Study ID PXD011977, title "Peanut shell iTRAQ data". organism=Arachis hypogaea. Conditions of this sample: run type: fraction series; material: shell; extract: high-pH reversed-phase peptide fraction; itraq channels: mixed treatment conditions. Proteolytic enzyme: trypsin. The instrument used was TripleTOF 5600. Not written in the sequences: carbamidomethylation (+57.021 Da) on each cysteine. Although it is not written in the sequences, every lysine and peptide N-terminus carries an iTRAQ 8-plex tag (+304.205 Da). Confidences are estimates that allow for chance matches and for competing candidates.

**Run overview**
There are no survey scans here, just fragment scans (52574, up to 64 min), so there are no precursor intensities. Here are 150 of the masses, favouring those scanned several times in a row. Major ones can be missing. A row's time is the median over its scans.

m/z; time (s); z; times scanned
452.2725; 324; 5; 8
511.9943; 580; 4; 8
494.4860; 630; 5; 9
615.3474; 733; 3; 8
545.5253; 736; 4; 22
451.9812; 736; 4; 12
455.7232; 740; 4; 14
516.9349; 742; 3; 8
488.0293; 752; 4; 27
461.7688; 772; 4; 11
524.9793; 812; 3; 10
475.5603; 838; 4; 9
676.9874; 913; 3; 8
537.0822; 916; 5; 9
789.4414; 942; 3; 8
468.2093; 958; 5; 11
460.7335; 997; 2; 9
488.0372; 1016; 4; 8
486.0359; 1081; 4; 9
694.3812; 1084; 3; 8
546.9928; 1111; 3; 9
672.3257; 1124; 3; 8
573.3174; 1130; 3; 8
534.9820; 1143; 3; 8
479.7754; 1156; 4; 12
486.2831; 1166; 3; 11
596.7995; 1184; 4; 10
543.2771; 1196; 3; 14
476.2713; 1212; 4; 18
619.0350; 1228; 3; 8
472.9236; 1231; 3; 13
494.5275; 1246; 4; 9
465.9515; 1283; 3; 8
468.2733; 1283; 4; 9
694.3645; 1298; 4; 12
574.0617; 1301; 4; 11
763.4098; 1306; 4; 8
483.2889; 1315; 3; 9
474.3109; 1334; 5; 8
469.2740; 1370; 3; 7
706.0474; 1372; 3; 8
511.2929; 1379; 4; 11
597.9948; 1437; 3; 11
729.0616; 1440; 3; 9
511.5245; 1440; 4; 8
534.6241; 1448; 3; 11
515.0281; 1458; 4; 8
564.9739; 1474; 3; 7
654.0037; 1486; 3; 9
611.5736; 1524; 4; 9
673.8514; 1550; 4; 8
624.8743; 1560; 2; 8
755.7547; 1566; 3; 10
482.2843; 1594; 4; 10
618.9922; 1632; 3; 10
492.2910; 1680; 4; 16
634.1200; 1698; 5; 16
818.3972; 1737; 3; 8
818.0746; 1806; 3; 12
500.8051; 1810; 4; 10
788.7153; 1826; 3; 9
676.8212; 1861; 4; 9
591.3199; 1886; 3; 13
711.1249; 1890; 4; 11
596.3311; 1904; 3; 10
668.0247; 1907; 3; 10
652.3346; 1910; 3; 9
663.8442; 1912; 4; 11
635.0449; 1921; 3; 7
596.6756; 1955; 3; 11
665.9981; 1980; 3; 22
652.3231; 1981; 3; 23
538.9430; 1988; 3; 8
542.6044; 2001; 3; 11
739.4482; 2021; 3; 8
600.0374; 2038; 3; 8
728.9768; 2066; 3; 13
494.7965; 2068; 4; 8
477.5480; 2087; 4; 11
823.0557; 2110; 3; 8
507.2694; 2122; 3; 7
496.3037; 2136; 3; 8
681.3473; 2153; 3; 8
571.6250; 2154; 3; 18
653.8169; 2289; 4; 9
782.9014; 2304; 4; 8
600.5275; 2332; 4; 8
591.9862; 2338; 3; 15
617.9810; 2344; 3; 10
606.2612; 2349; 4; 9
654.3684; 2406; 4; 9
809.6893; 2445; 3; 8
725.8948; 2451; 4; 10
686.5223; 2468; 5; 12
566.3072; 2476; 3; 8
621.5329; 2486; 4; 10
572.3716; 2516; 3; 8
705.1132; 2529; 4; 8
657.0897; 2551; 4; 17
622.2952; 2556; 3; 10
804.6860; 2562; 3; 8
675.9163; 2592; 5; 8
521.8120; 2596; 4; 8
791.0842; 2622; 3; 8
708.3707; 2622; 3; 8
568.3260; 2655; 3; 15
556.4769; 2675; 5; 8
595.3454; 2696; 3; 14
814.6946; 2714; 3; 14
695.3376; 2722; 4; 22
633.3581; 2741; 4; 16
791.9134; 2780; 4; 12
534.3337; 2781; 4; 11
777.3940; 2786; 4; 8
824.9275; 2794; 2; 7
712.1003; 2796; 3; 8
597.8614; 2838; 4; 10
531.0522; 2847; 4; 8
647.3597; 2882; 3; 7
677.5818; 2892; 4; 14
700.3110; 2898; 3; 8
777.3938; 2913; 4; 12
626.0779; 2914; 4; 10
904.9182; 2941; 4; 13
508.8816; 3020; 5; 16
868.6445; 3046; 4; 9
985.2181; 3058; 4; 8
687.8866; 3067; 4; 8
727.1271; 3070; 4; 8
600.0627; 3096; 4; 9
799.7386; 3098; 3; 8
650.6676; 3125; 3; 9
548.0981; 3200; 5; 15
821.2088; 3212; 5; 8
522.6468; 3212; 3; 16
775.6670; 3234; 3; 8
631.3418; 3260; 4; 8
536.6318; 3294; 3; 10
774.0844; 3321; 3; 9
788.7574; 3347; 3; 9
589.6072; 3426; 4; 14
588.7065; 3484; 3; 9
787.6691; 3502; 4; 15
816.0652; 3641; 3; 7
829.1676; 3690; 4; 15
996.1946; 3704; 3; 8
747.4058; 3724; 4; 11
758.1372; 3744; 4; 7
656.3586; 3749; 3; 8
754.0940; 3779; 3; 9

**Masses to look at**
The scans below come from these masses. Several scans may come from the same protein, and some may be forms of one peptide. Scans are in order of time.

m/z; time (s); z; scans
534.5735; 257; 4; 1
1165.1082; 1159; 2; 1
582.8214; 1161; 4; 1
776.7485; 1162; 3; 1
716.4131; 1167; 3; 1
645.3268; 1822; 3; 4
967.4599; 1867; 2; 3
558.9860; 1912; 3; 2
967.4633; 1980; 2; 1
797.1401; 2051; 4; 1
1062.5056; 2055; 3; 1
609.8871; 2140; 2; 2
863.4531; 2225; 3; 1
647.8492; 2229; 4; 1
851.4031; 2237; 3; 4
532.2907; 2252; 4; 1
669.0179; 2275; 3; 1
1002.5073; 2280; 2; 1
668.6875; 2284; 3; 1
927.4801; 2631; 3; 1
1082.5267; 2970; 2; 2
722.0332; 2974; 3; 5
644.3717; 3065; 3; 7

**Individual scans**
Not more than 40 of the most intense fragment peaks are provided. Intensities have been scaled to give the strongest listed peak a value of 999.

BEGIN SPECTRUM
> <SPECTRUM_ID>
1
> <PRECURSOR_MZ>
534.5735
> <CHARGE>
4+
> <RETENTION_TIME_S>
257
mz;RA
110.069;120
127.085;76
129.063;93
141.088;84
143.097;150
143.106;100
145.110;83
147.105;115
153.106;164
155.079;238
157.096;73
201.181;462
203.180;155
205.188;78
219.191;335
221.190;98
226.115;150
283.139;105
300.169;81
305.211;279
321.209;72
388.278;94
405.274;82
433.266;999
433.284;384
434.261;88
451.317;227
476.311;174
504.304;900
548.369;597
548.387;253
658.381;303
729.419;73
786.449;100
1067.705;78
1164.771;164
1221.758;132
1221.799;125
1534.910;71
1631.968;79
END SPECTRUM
Putative peptide: QAPGAGQGPSKPK
Est. probability: 99%
Protein: T-complex protein 1 subunit gamma (Ahy_B09g097473, A0A444XPS3)
Identified fragments: b1 at 433.266, b2 at 504.304, y2 at 548.369, b4 at 658.381, tag ion at 305.211, y1 at 451.317, a2 at 476.311, y5 at 1164.771, y6 at 1221.758, internal QGP at 283.139, b6 at 786.449, a1 at 405.274, y11 at 1631.968, y4 at 1067.705, b5 at 729.419, y10 at 1534.910

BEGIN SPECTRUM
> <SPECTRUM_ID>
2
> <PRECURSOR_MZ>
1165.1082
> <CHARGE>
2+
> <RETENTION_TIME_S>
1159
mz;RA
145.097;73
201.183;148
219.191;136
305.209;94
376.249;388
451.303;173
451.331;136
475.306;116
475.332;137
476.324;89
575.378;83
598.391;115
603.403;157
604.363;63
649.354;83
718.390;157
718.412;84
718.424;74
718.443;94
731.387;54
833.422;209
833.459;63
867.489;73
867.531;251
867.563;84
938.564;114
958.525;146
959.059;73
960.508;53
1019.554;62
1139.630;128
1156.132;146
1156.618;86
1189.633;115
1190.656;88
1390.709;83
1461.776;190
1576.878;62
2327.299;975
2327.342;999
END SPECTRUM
Putative peptide: AVQ(deam)NDVSAVSNAPTAFK with an M+1 precursor
Est. probability: 90%
Protein: Enhancer of mRNA-decapping protein 4 WD40 repeat region domain-containing protein (Ahy_A04g021050, A0A445DJA4)
Identified fragments: b1 at 376.249, y5 at 867.531, b5 at 833.422, b12 at 1461.776, prec-NH3(2+) at 1156.132, y8 at 1139.630, b9 at 1189.633, y2 at 598.391, y6 at 938.564, b4 at 718.412, b11 at 1390.709, b3 at 604.363

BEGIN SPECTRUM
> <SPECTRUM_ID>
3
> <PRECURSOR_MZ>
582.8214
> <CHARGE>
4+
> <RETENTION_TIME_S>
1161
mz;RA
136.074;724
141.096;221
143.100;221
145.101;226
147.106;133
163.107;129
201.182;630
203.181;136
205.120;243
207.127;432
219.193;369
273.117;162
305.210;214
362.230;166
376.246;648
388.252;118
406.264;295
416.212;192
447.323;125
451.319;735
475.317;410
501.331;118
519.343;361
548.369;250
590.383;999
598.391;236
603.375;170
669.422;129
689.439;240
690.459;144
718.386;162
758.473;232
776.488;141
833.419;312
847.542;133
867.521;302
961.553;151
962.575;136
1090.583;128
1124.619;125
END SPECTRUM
Putative peptide: AVQN(deam)DVSAVSNAPTAFK
Est. probability: 75%
Could also be: AVQNDVSAVSNAPTAFK with an M+1 precursor (15%)
Protein: Enhancer of mRNA-decapping protein 4 WD40 repeat region domain-containing protein (Ahy_A04g021050, A0A445DJA4)
Identified fragments (first sequence): y1 at 451.319, b1 at 376.246, b2 at 475.317, b5 at 833.419, y5 at 867.521, y2 at 598.391, tag ion at 305.210, b3 at 603.375, internal SNA at 273.117, y3 at 669.422, b8 at 1090.583, a2 at 447.323

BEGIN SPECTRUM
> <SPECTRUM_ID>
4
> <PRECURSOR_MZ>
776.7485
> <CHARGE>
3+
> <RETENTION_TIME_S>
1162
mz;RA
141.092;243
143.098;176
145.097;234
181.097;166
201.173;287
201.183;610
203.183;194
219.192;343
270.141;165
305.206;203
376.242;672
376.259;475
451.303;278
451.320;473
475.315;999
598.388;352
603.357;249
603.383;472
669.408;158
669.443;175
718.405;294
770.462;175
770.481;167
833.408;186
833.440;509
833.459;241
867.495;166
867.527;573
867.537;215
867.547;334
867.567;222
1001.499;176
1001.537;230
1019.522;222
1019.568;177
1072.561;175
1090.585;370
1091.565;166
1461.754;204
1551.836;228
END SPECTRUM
Putative peptide: AVQN(deam)DVSAVSNAPTAFK
Est. probability: 98%
Protein: Enhancer of mRNA-decapping protein 4 WD40 repeat region domain-containing protein (Ahy_A04g021050, A0A445DJA4)
Identified fragments: b2 at 475.315, y5 at 867.527, b5 at 833.440, y1 at 451.320, b3 at 603.383, b8 at 1090.585, y2 at 598.388, b4 at 718.405, b7-H2O at 1001.537, b7 at 1019.522, b12 at 1461.754, b8-H2O at 1072.561, y4 at 770.462

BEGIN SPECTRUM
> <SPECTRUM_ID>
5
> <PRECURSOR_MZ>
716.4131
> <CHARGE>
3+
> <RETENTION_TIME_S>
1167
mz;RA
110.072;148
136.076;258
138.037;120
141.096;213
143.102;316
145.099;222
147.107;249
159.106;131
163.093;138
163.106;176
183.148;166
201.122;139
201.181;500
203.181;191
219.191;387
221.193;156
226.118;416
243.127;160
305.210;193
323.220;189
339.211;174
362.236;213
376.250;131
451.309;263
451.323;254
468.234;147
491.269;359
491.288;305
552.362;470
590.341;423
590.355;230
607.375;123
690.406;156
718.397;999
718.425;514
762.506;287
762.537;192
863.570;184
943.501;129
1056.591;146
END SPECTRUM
Putative peptide: GEVQPQLEVTPITK
Est. probability: 99%
Protein: Enhancer of mRNA-decapping protein 4 WD40 repeat region domain-containing protein (Ahy_A04g021050, A0A445DJA4)
Identified fragments: b4 at 718.397, y2 at 552.362, b3 at 590.341, b2 at 491.269, y4 at 762.506, y1 at 451.323, b1 at 362.236, tag ion at 305.210, a4 at 690.406, b7 at 1056.591, b6 at 943.501

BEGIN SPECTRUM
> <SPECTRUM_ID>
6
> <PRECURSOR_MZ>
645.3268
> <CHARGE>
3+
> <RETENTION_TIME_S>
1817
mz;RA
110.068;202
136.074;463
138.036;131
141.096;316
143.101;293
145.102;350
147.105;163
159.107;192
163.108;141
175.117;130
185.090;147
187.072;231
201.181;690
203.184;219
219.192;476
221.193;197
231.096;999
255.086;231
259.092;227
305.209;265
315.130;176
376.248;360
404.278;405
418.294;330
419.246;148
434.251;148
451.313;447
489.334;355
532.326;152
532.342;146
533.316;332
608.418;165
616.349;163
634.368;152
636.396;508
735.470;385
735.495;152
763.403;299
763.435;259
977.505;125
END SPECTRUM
Putative peptide: VETEVDADGEQILPD
Est. probability: 90%
Protein: T-complex protein 1 subunit gamma (Ahy_B09g097473, A0A444XPS3)
Identified fragments: y2 at 231.096, b1 at 404.278, b2 at 533.316, b4 at 763.403, tag ion at 305.209, internal GEQ at 315.130, b3 at 634.368, b6 at 977.505

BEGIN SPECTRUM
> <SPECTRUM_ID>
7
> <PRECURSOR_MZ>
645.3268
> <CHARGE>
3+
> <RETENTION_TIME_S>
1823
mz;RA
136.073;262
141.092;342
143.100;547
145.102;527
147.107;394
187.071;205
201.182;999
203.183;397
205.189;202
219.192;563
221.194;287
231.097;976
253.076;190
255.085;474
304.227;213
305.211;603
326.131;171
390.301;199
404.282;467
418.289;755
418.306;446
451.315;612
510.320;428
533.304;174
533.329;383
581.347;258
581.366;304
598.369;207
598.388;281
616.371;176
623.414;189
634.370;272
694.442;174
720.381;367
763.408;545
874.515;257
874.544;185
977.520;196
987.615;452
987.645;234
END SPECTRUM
The same precursor as scan 6 and at about the same time. Shared peaks include scan 6's b1, b2, b3, b4, b6 and y2.
Putative peptide: VETEVDADGEQILPD
Est. probability: 90%
Protein: T-complex protein 1 subunit gamma (Ahy_B09g097473, A0A444XPS3)
Identified fragments: y2 at 231.097, tag ion at 305.211, b4 at 763.408, b1 at 404.282, b2 at 533.329, b3 at 634.370, b6 at 977.520, b3-H2O at 616.371

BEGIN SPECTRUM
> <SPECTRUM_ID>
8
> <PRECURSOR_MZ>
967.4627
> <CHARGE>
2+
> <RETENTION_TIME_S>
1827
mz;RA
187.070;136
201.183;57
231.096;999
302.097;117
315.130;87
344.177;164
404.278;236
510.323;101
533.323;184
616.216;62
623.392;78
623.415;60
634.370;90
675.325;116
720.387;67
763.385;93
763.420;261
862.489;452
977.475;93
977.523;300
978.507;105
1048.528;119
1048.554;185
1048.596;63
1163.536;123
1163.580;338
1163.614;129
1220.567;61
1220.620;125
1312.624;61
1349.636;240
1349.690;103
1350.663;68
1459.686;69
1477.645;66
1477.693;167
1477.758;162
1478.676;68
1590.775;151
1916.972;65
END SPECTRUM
The same neutral mass as scan 6, in a different charge state and at about the same time. Recurring here: that scan's b1, b2, b3, b4, b6 and y2.
Putative peptide: VETEVDADGEQILPD
Est. probability: 99%
Protein: T-complex protein 1 subunit gamma (Ahy_B09g097473, A0A444XPS3)
Identified fragments: y2 at 231.096, b5 at 862.489, b8 at 1163.580, b6 at 977.523, b4 at 763.420, b10 at 1349.636, b1 at 404.278, b7 at 1048.554, b2 at 533.323, b11 at 1477.693, y3 at 344.177, b12 at 1590.775, internal DA at 187.070, internal DAD at 302.097, b3 at 634.370, internal GEQ at 315.130, b11-H2O at 1459.686

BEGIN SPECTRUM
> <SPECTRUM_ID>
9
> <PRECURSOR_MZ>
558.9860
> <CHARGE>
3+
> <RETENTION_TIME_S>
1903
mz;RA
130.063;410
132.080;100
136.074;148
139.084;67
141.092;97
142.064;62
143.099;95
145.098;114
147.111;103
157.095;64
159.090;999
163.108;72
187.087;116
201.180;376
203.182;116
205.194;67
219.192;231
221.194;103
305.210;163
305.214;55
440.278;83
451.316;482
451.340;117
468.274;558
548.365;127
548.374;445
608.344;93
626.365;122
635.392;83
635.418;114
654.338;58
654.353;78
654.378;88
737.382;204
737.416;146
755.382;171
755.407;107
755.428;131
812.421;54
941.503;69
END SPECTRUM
Putative peptide: YWTWVSPK
Est. probability: 98%
Protein: Beta-galactosidase (Ahy_B03g068786, A0A445AAT1)
Identified fragments: immonium W at 159.090, b1 at 468.274, y1 at 451.316, y2 at 548.374, b3-H2O at 737.382, tag ion at 305.210, immonium Y at 136.074, a2 at 626.365, b3 at 755.407, y3 at 635.392, a1 at 440.278, b2 at 654.353

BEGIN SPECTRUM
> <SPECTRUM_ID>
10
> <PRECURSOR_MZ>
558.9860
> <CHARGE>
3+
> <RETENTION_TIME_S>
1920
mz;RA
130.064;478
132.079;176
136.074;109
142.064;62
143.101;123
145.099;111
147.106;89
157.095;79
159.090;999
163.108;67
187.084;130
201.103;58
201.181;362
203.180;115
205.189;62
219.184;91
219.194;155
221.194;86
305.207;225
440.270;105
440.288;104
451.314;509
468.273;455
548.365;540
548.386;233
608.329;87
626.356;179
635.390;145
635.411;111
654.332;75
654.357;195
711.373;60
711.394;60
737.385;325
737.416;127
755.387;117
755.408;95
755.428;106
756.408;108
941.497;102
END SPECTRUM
Same precursor as scan 9 and at about the same time. Recurring here: scan 9's b1, b2, b3, y1 and y2.
Putative peptide: YWTWVSPK
Est. probability: 99%
Protein: Beta-galactosidase (Ahy_B03g068786, A0A445AAT1)
Identified fragments: immonium W at 159.090, y2 at 548.365, y1 at 451.314, b1 at 468.273, b3-H2O at 737.385, b2 at 654.357, a2 at 626.356, y3 at 635.411, immonium Y at 136.074, a1 at 440.288, b4 at 941.497, b3 at 755.408

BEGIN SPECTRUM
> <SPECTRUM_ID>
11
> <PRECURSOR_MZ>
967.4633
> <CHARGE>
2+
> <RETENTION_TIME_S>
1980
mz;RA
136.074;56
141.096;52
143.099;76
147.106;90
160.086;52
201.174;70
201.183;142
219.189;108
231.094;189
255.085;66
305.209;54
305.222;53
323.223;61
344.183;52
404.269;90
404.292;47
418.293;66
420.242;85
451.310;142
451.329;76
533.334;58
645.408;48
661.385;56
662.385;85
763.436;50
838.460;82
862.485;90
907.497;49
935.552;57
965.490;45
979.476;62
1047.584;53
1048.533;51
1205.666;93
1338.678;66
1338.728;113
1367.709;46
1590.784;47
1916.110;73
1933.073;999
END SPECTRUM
Same precursor as scan 8, but 3 min later. The peaks in common include that scan's b2, b5, b7, b12, y2 and y3.
Putative peptide: VETEVDADGEQILPD
Est. probability: 90%
Protein: T-complex protein 1 subunit gamma (Ahy_B09g097473, A0A444XPS3)
Identified fragments: y2 at 231.094, b5 at 862.485, b2 at 533.334, y3 at 344.183, b7 at 1048.533, b12 at 1590.784

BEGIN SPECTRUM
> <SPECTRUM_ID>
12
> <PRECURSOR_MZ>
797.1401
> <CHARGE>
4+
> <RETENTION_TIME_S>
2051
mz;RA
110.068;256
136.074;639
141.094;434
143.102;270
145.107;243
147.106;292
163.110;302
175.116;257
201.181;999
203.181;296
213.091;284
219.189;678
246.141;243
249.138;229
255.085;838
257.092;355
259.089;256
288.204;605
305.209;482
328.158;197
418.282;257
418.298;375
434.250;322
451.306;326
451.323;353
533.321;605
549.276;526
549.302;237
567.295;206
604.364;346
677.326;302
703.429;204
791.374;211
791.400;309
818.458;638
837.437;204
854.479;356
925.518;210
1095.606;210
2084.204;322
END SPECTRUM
Putative peptide: EDQNPDYEPTELAFHAVAPPGTVDLR
Est. probability: 90%
Protein: RED-like N-terminal domain-containing protein (Ahy_B03g066055, A0A445A2Y5)
Identified fragments: immonium Y at 136.074, y2 at 288.204, b2 at 549.276, tag ion at 305.209, y8 at 854.479, b1 at 434.250, b3 at 677.326, y1 at 175.116, immonium H at 110.068, b4 at 791.374, y9 at 925.518, y11 at 1095.606, y8-NH3 at 837.437

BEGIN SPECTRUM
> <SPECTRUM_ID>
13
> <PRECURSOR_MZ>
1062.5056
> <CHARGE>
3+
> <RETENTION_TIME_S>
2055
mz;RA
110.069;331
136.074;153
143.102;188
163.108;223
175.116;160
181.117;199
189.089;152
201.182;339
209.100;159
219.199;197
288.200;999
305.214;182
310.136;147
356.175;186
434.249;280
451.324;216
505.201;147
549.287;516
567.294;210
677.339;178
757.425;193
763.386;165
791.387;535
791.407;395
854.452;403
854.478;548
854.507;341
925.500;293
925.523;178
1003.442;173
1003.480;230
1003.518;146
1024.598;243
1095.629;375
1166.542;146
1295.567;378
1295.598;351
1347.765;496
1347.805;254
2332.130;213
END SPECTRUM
Same neutral mass as scan 12, in a different charge state and at about the same time. The peaks in common include that scan's b2, b3, b4, y1, y2, y8, y9 and y11.
Putative peptide: EDQNPDYEPTELAFHAVAPPGTVDLR
Est. probability: 99%
Protein: RED-like N-terminal domain-containing protein (Ahy_B03g066055, A0A445A2Y5)
Identified fragments: y2 at 288.200, y8 at 854.478, b4 at 791.387, b2 at 549.287, b8 at 1295.567, y11 at 1095.629, immonium H at 110.069, y9 at 925.500, b1 at 434.249, y10 at 1024.598, b6 at 1003.480, b18 at 2332.130, y7 at 757.425, internal AFH at 356.175, tag ion at 305.214, b3 at 677.339, y1 at 175.116, immonium Y at 136.074, b7 at 1166.542

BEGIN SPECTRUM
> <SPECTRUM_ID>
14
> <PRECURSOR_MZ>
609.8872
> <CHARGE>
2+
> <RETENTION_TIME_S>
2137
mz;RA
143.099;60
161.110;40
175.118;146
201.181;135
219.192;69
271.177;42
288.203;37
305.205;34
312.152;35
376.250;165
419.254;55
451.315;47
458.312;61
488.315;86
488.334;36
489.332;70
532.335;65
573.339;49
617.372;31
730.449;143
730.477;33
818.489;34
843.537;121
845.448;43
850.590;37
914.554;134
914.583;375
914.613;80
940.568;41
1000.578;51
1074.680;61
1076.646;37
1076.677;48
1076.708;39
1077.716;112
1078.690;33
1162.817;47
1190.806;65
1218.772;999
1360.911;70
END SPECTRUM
Putative peptide: AIIESLIR
Est. probability: 50%
Could also be: AIIESILR (50%)
Protein: DNA replication licensing factor MCM6 (Ahy_A04g020726, A0A445DIN1)
Identified fragments (first sequence): prec at 1218.772, b1 at 376.250, y1 at 175.118, y6 at 730.449, y7 at 843.537, y4 at 488.315, b2 at 489.332, y2-NH3 at 271.177, y2 at 288.203, b5 at 818.489, y5 at 617.372
Probable second peptide in the scan: KLVAGLLGVESGQDAVIR, charge 4, m/z 609.12; its peaks: y5 at 573.339, y8 at 845.448, b5 at 1077.716, b6 at 1190.806, b8 at 1360.911

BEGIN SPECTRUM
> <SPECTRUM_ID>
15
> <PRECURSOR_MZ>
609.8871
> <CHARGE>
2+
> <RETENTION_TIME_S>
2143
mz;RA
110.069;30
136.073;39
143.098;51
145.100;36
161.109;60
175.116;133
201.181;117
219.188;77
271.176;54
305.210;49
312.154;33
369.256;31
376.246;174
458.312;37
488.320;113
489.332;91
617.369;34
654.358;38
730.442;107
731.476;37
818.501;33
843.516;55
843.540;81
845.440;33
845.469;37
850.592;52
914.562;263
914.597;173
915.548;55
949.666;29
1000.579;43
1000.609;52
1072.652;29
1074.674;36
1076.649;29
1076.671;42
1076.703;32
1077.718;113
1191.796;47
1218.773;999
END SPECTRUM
Putative peptide: AIIESLIR
Est. probability: 50%
Could also be: AIIESILR (50%)
Protein: DNA replication licensing factor MCM6 (Ahy_A04g020726, A0A445DIN1)
Identified fragments (first sequence): prec at 1218.773, b1 at 376.246, y1 at 175.116, y4 at 488.320, y6 at 730.442, b2 at 489.332, y7 at 843.540, y2-NH3 at 271.176, tag ion at 305.210, y5 at 617.369, b5 at 818.501

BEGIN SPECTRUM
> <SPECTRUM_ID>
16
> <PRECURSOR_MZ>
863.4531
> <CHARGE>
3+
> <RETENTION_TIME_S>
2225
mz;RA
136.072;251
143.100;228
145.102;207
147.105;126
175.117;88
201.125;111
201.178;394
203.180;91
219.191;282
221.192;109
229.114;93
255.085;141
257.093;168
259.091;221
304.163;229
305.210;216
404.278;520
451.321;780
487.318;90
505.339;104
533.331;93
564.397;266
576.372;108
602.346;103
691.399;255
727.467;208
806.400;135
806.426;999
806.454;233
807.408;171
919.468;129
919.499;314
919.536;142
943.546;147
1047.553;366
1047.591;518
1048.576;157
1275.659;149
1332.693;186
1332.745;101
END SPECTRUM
Putative peptide: VTADDLQVEGIEATDYLK
Est. probability: 99%
Protein: Sucrose synthase (Ahy_B05g075716, A0A444Z1T8)
Identified fragments: b5 at 806.426, y1 at 451.321, b1 at 404.278, b7 at 1047.553, b6 at 919.499, y2 at 564.397, b4 at 691.399, y3 at 727.467, b10 at 1332.693, b9 at 1275.659, y5 at 943.546, b3 at 576.372, b2 at 505.339, b2-H2O at 487.318

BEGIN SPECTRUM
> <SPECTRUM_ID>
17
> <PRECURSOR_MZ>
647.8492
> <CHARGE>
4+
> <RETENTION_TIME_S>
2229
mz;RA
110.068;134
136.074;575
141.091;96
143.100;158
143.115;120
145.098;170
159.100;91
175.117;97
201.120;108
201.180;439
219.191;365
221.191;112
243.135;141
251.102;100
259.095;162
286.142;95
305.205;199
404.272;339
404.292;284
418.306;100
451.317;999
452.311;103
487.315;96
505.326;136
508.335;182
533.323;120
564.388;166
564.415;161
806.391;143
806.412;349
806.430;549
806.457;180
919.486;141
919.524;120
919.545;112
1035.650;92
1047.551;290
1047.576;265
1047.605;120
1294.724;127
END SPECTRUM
The same neutral mass as scan 16, in a different charge state and at about the same time. The peaks in common include that scan's b1, b2, b5, b6, b7, y1 and y2.
Putative peptide: VTADDLQVEGIEATDYLK
Est. probability: 90%
Protein: Sucrose synthase (Ahy_B05g075716, A0A444Z1T8)
Identified fragments: y1 at 451.317, immonium Y at 136.074, b5 at 806.412, b1 at 404.272, b7 at 1047.551, y2 at 564.388, b6 at 919.486, b2 at 505.326, b2-H2O at 487.315

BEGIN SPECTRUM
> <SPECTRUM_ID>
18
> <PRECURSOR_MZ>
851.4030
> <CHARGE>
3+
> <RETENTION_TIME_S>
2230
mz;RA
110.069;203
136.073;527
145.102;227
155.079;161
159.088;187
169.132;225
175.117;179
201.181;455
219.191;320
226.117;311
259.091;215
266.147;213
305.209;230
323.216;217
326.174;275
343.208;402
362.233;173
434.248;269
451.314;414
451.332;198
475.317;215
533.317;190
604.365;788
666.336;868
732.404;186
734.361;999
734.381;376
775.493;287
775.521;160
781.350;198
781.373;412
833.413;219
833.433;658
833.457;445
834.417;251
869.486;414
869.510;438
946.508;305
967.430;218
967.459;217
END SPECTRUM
Putative peptide: EGGADVIETYVFWN(deam)GHEPAR
Est. probability: 99%
Protein: Beta-galactosidase (Ahy_B03g068786, A0A445AAT1)
Identified fragments: b5 at 734.361, y6 at 666.336, b6 at 833.433, immonium Y at 136.073, y3 at 343.208, b7 at 946.508, b1 at 434.248, tag ion at 305.209, y8 at 967.430, y16(2+) at 967.459, immonium H at 110.069, y7 at 781.350, immonium W at 159.088, y1 at 175.117

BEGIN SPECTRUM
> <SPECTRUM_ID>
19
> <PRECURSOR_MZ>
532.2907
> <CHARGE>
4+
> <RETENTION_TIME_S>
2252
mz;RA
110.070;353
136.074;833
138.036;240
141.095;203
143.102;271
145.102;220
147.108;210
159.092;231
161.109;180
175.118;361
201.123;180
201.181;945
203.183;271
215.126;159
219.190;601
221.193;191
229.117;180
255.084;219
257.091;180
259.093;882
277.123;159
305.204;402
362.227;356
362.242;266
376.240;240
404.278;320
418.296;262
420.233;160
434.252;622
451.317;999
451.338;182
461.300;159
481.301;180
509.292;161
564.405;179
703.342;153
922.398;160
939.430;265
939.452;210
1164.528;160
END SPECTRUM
Putative peptide: EFNEDIELYAFK
Est. probability: 90%
Protein: DUF7912 domain-containing protein (Ahy_B05g077113, A0A444Z4P7)
Identified fragments: y1 at 451.317, immonium Y at 136.074, b1 at 434.252, b5 at 939.430, b7-NH3 at 1164.528, b5-NH3 at 922.398

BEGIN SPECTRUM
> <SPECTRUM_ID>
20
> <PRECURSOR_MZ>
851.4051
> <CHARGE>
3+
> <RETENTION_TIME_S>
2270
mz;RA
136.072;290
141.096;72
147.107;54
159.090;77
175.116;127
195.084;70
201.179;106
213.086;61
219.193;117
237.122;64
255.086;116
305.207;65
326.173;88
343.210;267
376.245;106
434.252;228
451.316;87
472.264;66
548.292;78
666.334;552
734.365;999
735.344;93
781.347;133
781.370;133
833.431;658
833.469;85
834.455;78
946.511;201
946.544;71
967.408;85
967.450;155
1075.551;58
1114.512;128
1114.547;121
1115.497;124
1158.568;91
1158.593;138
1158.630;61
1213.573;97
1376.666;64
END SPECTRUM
The same precursor as scan 18. The peaks in common include that scan's b5, b6, b7, y1, y3, y6, y7 and y8.
Putative peptide: EGGADVIETYVFWN(deam)GHEPAR
Est. probability: 99%
Protein: Beta-galactosidase (Ahy_B03g068786, A0A445AAT1)
Identified fragments: b5 at 734.365, b6 at 833.431, y6 at 666.334, y3 at 343.210, b1 at 434.252, b7 at 946.511, y8 at 967.450, b9-H2O at 1158.593, y7 at 781.347, y9 at 1114.512, y1 at 175.116, y10 at 1213.573, b3 at 548.292, immonium W at 159.090, b8 at 1075.551

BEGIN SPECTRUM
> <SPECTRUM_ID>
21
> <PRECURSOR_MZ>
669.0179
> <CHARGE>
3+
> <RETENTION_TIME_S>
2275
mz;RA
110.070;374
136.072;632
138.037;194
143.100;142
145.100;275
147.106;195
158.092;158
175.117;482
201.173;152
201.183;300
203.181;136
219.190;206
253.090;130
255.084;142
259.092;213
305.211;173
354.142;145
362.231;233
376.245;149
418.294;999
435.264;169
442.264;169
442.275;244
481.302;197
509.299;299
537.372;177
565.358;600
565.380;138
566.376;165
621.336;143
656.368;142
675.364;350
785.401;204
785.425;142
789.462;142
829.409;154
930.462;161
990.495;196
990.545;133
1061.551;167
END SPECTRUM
Putative peptide: LFYSQASDLGIQMAR with an M+1 precursor
Est. probability: 80%
Protein: Enhancer of mRNA-decapping protein 4 WD40 repeat region domain-containing protein (Ahy_A04g021050, A0A445DJA4), if the peptide is right
Identified fragments: b1 at 418.294, immonium Y at 136.072, b2 at 565.358, y1 at 175.117, y6 at 675.364, y9 at 990.495, a2 at 537.372, tag ion at 305.211, y10 at 1061.551, y1-NH3 at 158.092

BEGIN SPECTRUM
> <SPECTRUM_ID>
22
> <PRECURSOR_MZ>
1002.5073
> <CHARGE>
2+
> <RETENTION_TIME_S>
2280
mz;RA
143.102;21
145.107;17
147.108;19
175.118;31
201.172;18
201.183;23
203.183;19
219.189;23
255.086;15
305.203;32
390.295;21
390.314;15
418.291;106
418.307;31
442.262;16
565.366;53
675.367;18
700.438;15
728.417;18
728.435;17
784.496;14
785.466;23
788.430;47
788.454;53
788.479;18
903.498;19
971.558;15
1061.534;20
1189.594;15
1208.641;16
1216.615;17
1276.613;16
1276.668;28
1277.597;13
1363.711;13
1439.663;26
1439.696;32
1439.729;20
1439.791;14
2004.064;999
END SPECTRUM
Putative peptide: LFYSQASDLGIQMAR
Est. probability: 99%
Protein: Enhancer of mRNA-decapping protein 4 WD40 repeat region domain-containing protein (Ahy_A04g021050, A0A445DJA4)
Identified fragments: prec at 2004.064, b1 at 418.291, b2 at 565.366, y7 at 788.454, y13 at 1439.696, y1 at 175.118, a1 at 390.295, y10 at 1061.534, y6 at 675.367, b3 at 728.435, b8 at 1216.615, y12 at 1276.613, a3 at 700.438, y11 at 1189.594

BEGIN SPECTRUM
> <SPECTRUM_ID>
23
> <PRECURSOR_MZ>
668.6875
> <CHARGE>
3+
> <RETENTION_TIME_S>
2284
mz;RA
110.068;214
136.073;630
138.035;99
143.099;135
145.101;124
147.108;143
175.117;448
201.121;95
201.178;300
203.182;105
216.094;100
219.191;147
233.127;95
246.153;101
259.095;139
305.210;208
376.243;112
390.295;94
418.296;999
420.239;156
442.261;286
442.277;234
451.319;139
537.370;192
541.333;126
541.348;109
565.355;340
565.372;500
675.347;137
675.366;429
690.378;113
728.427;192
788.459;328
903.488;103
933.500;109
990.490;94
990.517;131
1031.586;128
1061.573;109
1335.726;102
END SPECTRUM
The same neutral mass as scan 22, in a different charge state and at about the same time. Shared peaks include that scan's b1, b2, b3, y1, y6 and y7.
Putative peptide: LFYSQASDLGIQMAR
Est. probability: 99%
Protein: Enhancer of mRNA-decapping protein 4 WD40 repeat region domain-containing protein (Ahy_A04g021050, A0A445DJA4)
Identified fragments: b1 at 418.296, b2 at 565.372, y1 at 175.117, y6 at 675.366, y7 at 788.459, b3 at 728.427, a2 at 537.370, y9 at 990.517, y8 at 903.488, y2 at 246.153, a1 at 390.295

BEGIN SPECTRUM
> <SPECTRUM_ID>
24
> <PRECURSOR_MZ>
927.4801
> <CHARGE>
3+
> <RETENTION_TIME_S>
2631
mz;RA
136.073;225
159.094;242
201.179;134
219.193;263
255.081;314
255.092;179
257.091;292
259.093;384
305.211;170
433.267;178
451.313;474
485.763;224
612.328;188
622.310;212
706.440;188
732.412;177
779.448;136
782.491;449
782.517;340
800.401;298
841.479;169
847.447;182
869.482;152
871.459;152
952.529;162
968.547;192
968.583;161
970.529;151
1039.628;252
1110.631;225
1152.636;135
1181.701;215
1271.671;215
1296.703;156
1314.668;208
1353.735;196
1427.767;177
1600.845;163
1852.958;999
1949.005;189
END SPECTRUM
Putative peptide: QIEGHTICALGDAAAWPVQGLIR
Est. probability: 99%
Protein: NADH dehydrogenase [ubiquinone] flavoprotein 1, mitochondrial (DS421_19g659390, A0A6B9VDM5)
Identified fragments: y7 at 782.491, b12(2+) at 800.401, immonium W at 159.094, y10 at 1110.631, b6(2+) at 485.763, y11 at 1181.701, b9 at 1314.668, y13 at 1353.735, b1 at 433.267, b10 at 1427.767, b4 at 732.412, b6-H2O at 952.529, y8 at 968.583, y12 at 1296.703, b14(2+) at 871.459, b5 at 869.482, b6 at 970.529

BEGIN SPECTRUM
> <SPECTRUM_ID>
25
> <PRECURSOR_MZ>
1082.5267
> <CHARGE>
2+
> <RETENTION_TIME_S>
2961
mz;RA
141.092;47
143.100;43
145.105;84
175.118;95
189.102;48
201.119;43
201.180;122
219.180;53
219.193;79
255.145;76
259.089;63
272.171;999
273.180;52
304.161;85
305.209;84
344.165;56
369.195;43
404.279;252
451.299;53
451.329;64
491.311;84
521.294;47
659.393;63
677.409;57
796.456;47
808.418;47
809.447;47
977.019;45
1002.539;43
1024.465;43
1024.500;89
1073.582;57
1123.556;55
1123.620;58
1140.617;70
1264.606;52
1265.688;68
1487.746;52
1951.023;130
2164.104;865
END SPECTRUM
Putative peptide: VSWMTDVAASINPTDPR
Est. probability: 90%
Protein: Enhancer of mRNA-decapping protein 4 WD40 repeat region domain-containing protein (Ahy_A04g021050, A0A445DJA4)
Identified fragments: y2 at 272.171, b1 at 404.279, y1 at 175.118, b6 at 1024.500, b2 at 491.311, tag ion at 305.209, y2-NH3 at 255.145, b7 at 1123.556, b4 at 808.418

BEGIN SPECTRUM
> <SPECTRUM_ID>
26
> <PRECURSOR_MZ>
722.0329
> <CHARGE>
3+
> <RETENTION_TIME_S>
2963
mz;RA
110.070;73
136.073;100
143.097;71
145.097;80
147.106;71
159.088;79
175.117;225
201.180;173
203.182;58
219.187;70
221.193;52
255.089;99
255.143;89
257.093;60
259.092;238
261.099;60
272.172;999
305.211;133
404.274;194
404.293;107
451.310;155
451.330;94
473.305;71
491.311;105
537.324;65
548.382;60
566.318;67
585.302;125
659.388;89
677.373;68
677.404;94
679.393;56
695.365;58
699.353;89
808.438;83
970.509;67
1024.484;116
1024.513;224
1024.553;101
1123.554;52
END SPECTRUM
The same neutral mass as scan 25, in a different charge state and at about the same time. The peaks in common include scan 25's b1, b2, b6, b7, y1 and y2.
Putative peptide: VSWMTDVAASINPTDPR
Est. probability: 99%
Protein: Enhancer of mRNA-decapping protein 4 WD40 repeat region domain-containing protein (Ahy_A04g021050, A0A445DJA4)
Identified fragments: y2 at 272.172, y1 at 175.117, b6 at 1024.513, b1 at 404.274, tag ion at 305.211, y5 at 585.302, b2 at 491.311, b3 at 677.404, y2-NH3 at 255.143, b3-H2O at 659.388, y6 at 699.353, b4 at 808.438, b2-H2O at 473.305, y9 at 970.509, b7 at 1123.554

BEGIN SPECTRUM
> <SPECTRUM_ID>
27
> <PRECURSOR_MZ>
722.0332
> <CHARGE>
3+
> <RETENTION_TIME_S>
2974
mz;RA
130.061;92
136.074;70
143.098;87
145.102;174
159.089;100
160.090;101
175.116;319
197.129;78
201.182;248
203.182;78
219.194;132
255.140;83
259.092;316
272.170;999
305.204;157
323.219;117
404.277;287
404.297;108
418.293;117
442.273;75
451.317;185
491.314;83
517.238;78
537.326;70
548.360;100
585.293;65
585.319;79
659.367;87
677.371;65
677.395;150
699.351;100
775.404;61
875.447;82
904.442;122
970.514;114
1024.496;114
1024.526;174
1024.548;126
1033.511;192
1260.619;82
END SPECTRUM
The same precursor as scan 26 and at about the same time. The peaks in common include scan 26's b2, b3, b6, y1, y2, y5, y6 and y9.
Putative peptide: VSWMTDVAASINPTDPR
Est. probability: 99%
Protein: Enhancer of mRNA-decapping protein 4 WD40 repeat region domain-containing protein (Ahy_A04g021050, A0A445DJA4)
Identified fragments: y2 at 272.170, y1 at 175.116, b1 at 404.277, b3 at 677.395, y9 at 970.514, b6 at 1024.496, immonium W at 159.089, y6 at 699.351, b3-H2O at 659.367, y2-NH3 at 255.140, b2 at 491.314, y5 at 585.293

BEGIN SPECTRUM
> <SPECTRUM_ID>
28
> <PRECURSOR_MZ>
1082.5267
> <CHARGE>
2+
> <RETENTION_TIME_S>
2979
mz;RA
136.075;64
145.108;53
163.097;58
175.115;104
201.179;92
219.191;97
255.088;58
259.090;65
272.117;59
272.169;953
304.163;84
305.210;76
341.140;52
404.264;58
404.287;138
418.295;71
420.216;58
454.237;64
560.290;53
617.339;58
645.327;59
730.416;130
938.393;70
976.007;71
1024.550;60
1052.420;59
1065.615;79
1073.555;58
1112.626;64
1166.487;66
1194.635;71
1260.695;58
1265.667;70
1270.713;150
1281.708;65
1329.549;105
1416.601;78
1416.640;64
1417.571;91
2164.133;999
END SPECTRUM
The same precursor as scan 25 and at about the same time. Shared peaks include that scan's b1, y1 and y2.
Putative peptide: VSWMTDVAASINPTDPR
Est. probability: 90%
Protein: Enhancer of mRNA-decapping protein 4 WD40 repeat region domain-containing protein (Ahy_A04g021050, A0A445DJA4)
Identified fragments: prec at 2164.133, y2 at 272.169, b1 at 404.287, y1 at 175.115, b8 at 1194.635, b9 at 1265.667, prec-H2O(2+) at 1073.555

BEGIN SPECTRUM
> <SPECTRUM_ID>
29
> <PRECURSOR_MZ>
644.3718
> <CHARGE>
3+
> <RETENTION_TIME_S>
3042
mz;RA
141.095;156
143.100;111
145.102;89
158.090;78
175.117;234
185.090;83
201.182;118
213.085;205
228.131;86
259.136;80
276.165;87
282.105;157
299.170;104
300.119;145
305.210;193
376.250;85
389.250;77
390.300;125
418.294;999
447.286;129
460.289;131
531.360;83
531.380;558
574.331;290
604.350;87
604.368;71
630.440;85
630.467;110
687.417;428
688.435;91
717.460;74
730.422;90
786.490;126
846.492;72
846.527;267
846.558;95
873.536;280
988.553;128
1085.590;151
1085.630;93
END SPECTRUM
Putative peptide: IIVTDPDSVLNALTR
Est. probability: 99%
Protein: S1 motif domain-containing protein (Ahy_A10g049933, A0A445B891)
Identified fragments: b1 at 418.294, b2 at 531.380, y6 at 687.417, y5 at 574.331, b5 at 846.527, y1 at 175.117, internal DP at 213.085, tag ion at 305.210, y10 at 1085.590, internal PDS at 300.119, y4 at 460.289, y9 at 988.553, y7 at 786.490, a1 at 390.300, internal LNA at 299.170, y2 at 276.165, b3 at 630.440, internal DP-CO at 185.090, y2-NH3 at 259.136, y1-NH3 at 158.090, y3 at 389.250

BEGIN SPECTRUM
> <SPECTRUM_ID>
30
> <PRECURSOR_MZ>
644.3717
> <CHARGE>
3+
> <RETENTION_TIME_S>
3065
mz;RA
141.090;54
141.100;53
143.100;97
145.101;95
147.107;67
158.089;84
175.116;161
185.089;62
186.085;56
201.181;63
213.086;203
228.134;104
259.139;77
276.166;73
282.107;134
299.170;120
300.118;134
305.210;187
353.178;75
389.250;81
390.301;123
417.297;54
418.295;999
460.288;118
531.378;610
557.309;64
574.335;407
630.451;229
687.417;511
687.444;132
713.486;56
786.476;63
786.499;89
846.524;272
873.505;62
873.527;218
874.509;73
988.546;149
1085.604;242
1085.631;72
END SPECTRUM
The same precursor as scan 29 and at about the same time. The peaks in common include scan 29's y2, y3, y4, y5, y6, y7, y9 and y10.
Putative peptide: IIVTDPDSVLNALTR
Est. probability: 99%
Protein: S1 motif domain-containing protein (Ahy_A10g049933, A0A445B891)
Identified fragments: b1 at 418.295, b2 at 531.378, y6 at 687.417, y5 at 574.335, b5 at 846.524, y10 at 1085.604, b3 at 630.451, internal DP at 213.086, tag ion at 305.210, y1 at 175.116, y9 at 988.546, internal PDS-H2O at 282.107, internal PDS at 300.118, a1 at 390.301, internal LNA at 299.170, y4 at 460.288, internal LN at 228.134, y1-NH3 at 158.089, y3 at 389.250, y2-NH3 at 259.139, y2 at 276.166, y5-NH3 at 557.309, y7 at 786.476, y8 at 873.505, b4-H2O at 713.486

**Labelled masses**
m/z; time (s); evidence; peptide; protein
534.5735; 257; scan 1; QAPGAGQGPSKPK; T-complex protein 1 subunit gamma (A0A444XPS3)
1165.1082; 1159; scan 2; AVQ(deam)NDVSAVSNAPTAFK with an M+1 precursor; Enhancer of mRNA-decapping protein 4 WD40 repeat region domain-containing protein (A0A445DJA4)
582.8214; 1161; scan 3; AVQN(deam)DVSAVSNAPTAFK (uncertain); Enhancer of mRNA-decapping protein 4 WD40 repeat region domain-containing protein (A0A445DJA4)
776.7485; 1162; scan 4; AVQN(deam)DVSAVSNAPTAFK; Enhancer of mRNA-decapping protein 4 WD40 repeat region domain-containing protein (A0A445DJA4)
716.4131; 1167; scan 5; GEVQPQLEVTPITK; Enhancer of mRNA-decapping protein 4 WD40 repeat region domain-containing protein (A0A445DJA4)
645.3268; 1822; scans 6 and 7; VETEVDADGEQILPD; T-complex protein 1 subunit gamma (A0A444XPS3)
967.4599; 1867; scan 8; VETEVDADGEQILPD; T-complex protein 1 subunit gamma (A0A444XPS3)
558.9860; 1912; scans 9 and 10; YWTWVSPK; Beta-galactosidase (A0A445AAT1)
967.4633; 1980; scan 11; VETEVDADGEQILPD; T-complex protein 1 subunit gamma (A0A444XPS3)
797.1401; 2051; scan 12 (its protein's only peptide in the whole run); EDQNPDYEPTELAFHAVAPPGTVDLR; RED-like N-terminal domain-containing protein (A0A445A2Y5) (rests on one peptide)
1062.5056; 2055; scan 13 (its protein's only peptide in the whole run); EDQNPDYEPTELAFHAVAPPGTVDLR; RED-like N-terminal domain-containing protein (A0A445A2Y5) (rests on one peptide)
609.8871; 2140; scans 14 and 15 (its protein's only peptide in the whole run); AIIESLIR (I or L uncertain); DNA replication licensing factor MCM6 (A0A445DIN1) (rests on one peptide)
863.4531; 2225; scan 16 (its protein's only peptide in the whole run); VTADDLQVEGIEATDYLK; Sucrose synthase (A0A444Z1T8) (rests on one peptide)
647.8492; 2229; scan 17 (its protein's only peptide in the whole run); VTADDLQVEGIEATDYLK; Sucrose synthase (A0A444Z1T8) (rests on one peptide)
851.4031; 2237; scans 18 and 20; EGGADVIETYVFWN(deam)GHEPAR; Beta-galactosidase (A0A445AAT1)
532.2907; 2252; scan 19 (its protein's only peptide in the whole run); EFNEDIELYAFK; DUF7912 domain-containing protein (A0A444Z4P7) (rests on one peptide)
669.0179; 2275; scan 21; LFYSQASDLGIQMAR with an M+1 precursor (uncertain); Enhancer of mRNA-decapping protein 4 WD40 repeat region domain-containing protein (A0A445DJA4), if the peptide is right
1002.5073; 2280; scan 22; LFYSQASDLGIQMAR; Enhancer of mRNA-decapping protein 4 WD40 repeat region domain-containing protein (A0A445DJA4)
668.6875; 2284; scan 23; LFYSQASDLGIQMAR; Enhancer of mRNA-decapping protein 4 WD40 repeat region domain-containing protein (A0A445DJA4)
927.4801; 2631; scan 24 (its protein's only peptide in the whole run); QIEGHTICALGDAAAWPVQGLIR; NADH dehydrogenase [ubiquinone] flavoprotein 1, mitochondrial (A0A6B9VDM5) (rests on one peptide)
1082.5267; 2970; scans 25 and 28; VSWMTDVAASINPTDPR; Enhancer of mRNA-decapping protein 4 WD40 repeat region domain-containing protein (A0A445DJA4)
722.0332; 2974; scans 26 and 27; VSWMTDVAASINPTDPR; Enhancer of mRNA-decapping protein 4 WD40 repeat region domain-containing protein (A0A445DJA4)
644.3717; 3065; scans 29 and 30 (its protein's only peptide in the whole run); IIVTDPDSVLNALTR; S1 motif domain-containing protein (A0A445B891) (rests on one peptide)

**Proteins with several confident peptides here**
- Scans 1, 6, 7, 8 and 11: 2 peptides of T-complex protein 1 subunit gamma (Ahy_B09g097473, A0A444XPS3). These scans cover residues 530-557 of its 557 residues.
- Scans 2, 3, 4, 5, 22, 23, 25, 26, 27 and 28: 4 peptides of Enhancer of mRNA-decapping protein 4 WD40 repeat region domain-containing protein (Ahy_A04g021050, A0A445DJA4). These scans cover residues 269-282, 829-845, 923-937 and 1397-1413 of its 1461 residues. Scan 21 may belong here too.
- Scans 9, 10, 18 and 20: 2 peptides of Beta-galactosidase (Ahy_B03g068786, A0A445AAT1). These scans cover residues 175-194 and 794-801 of its 993 residues.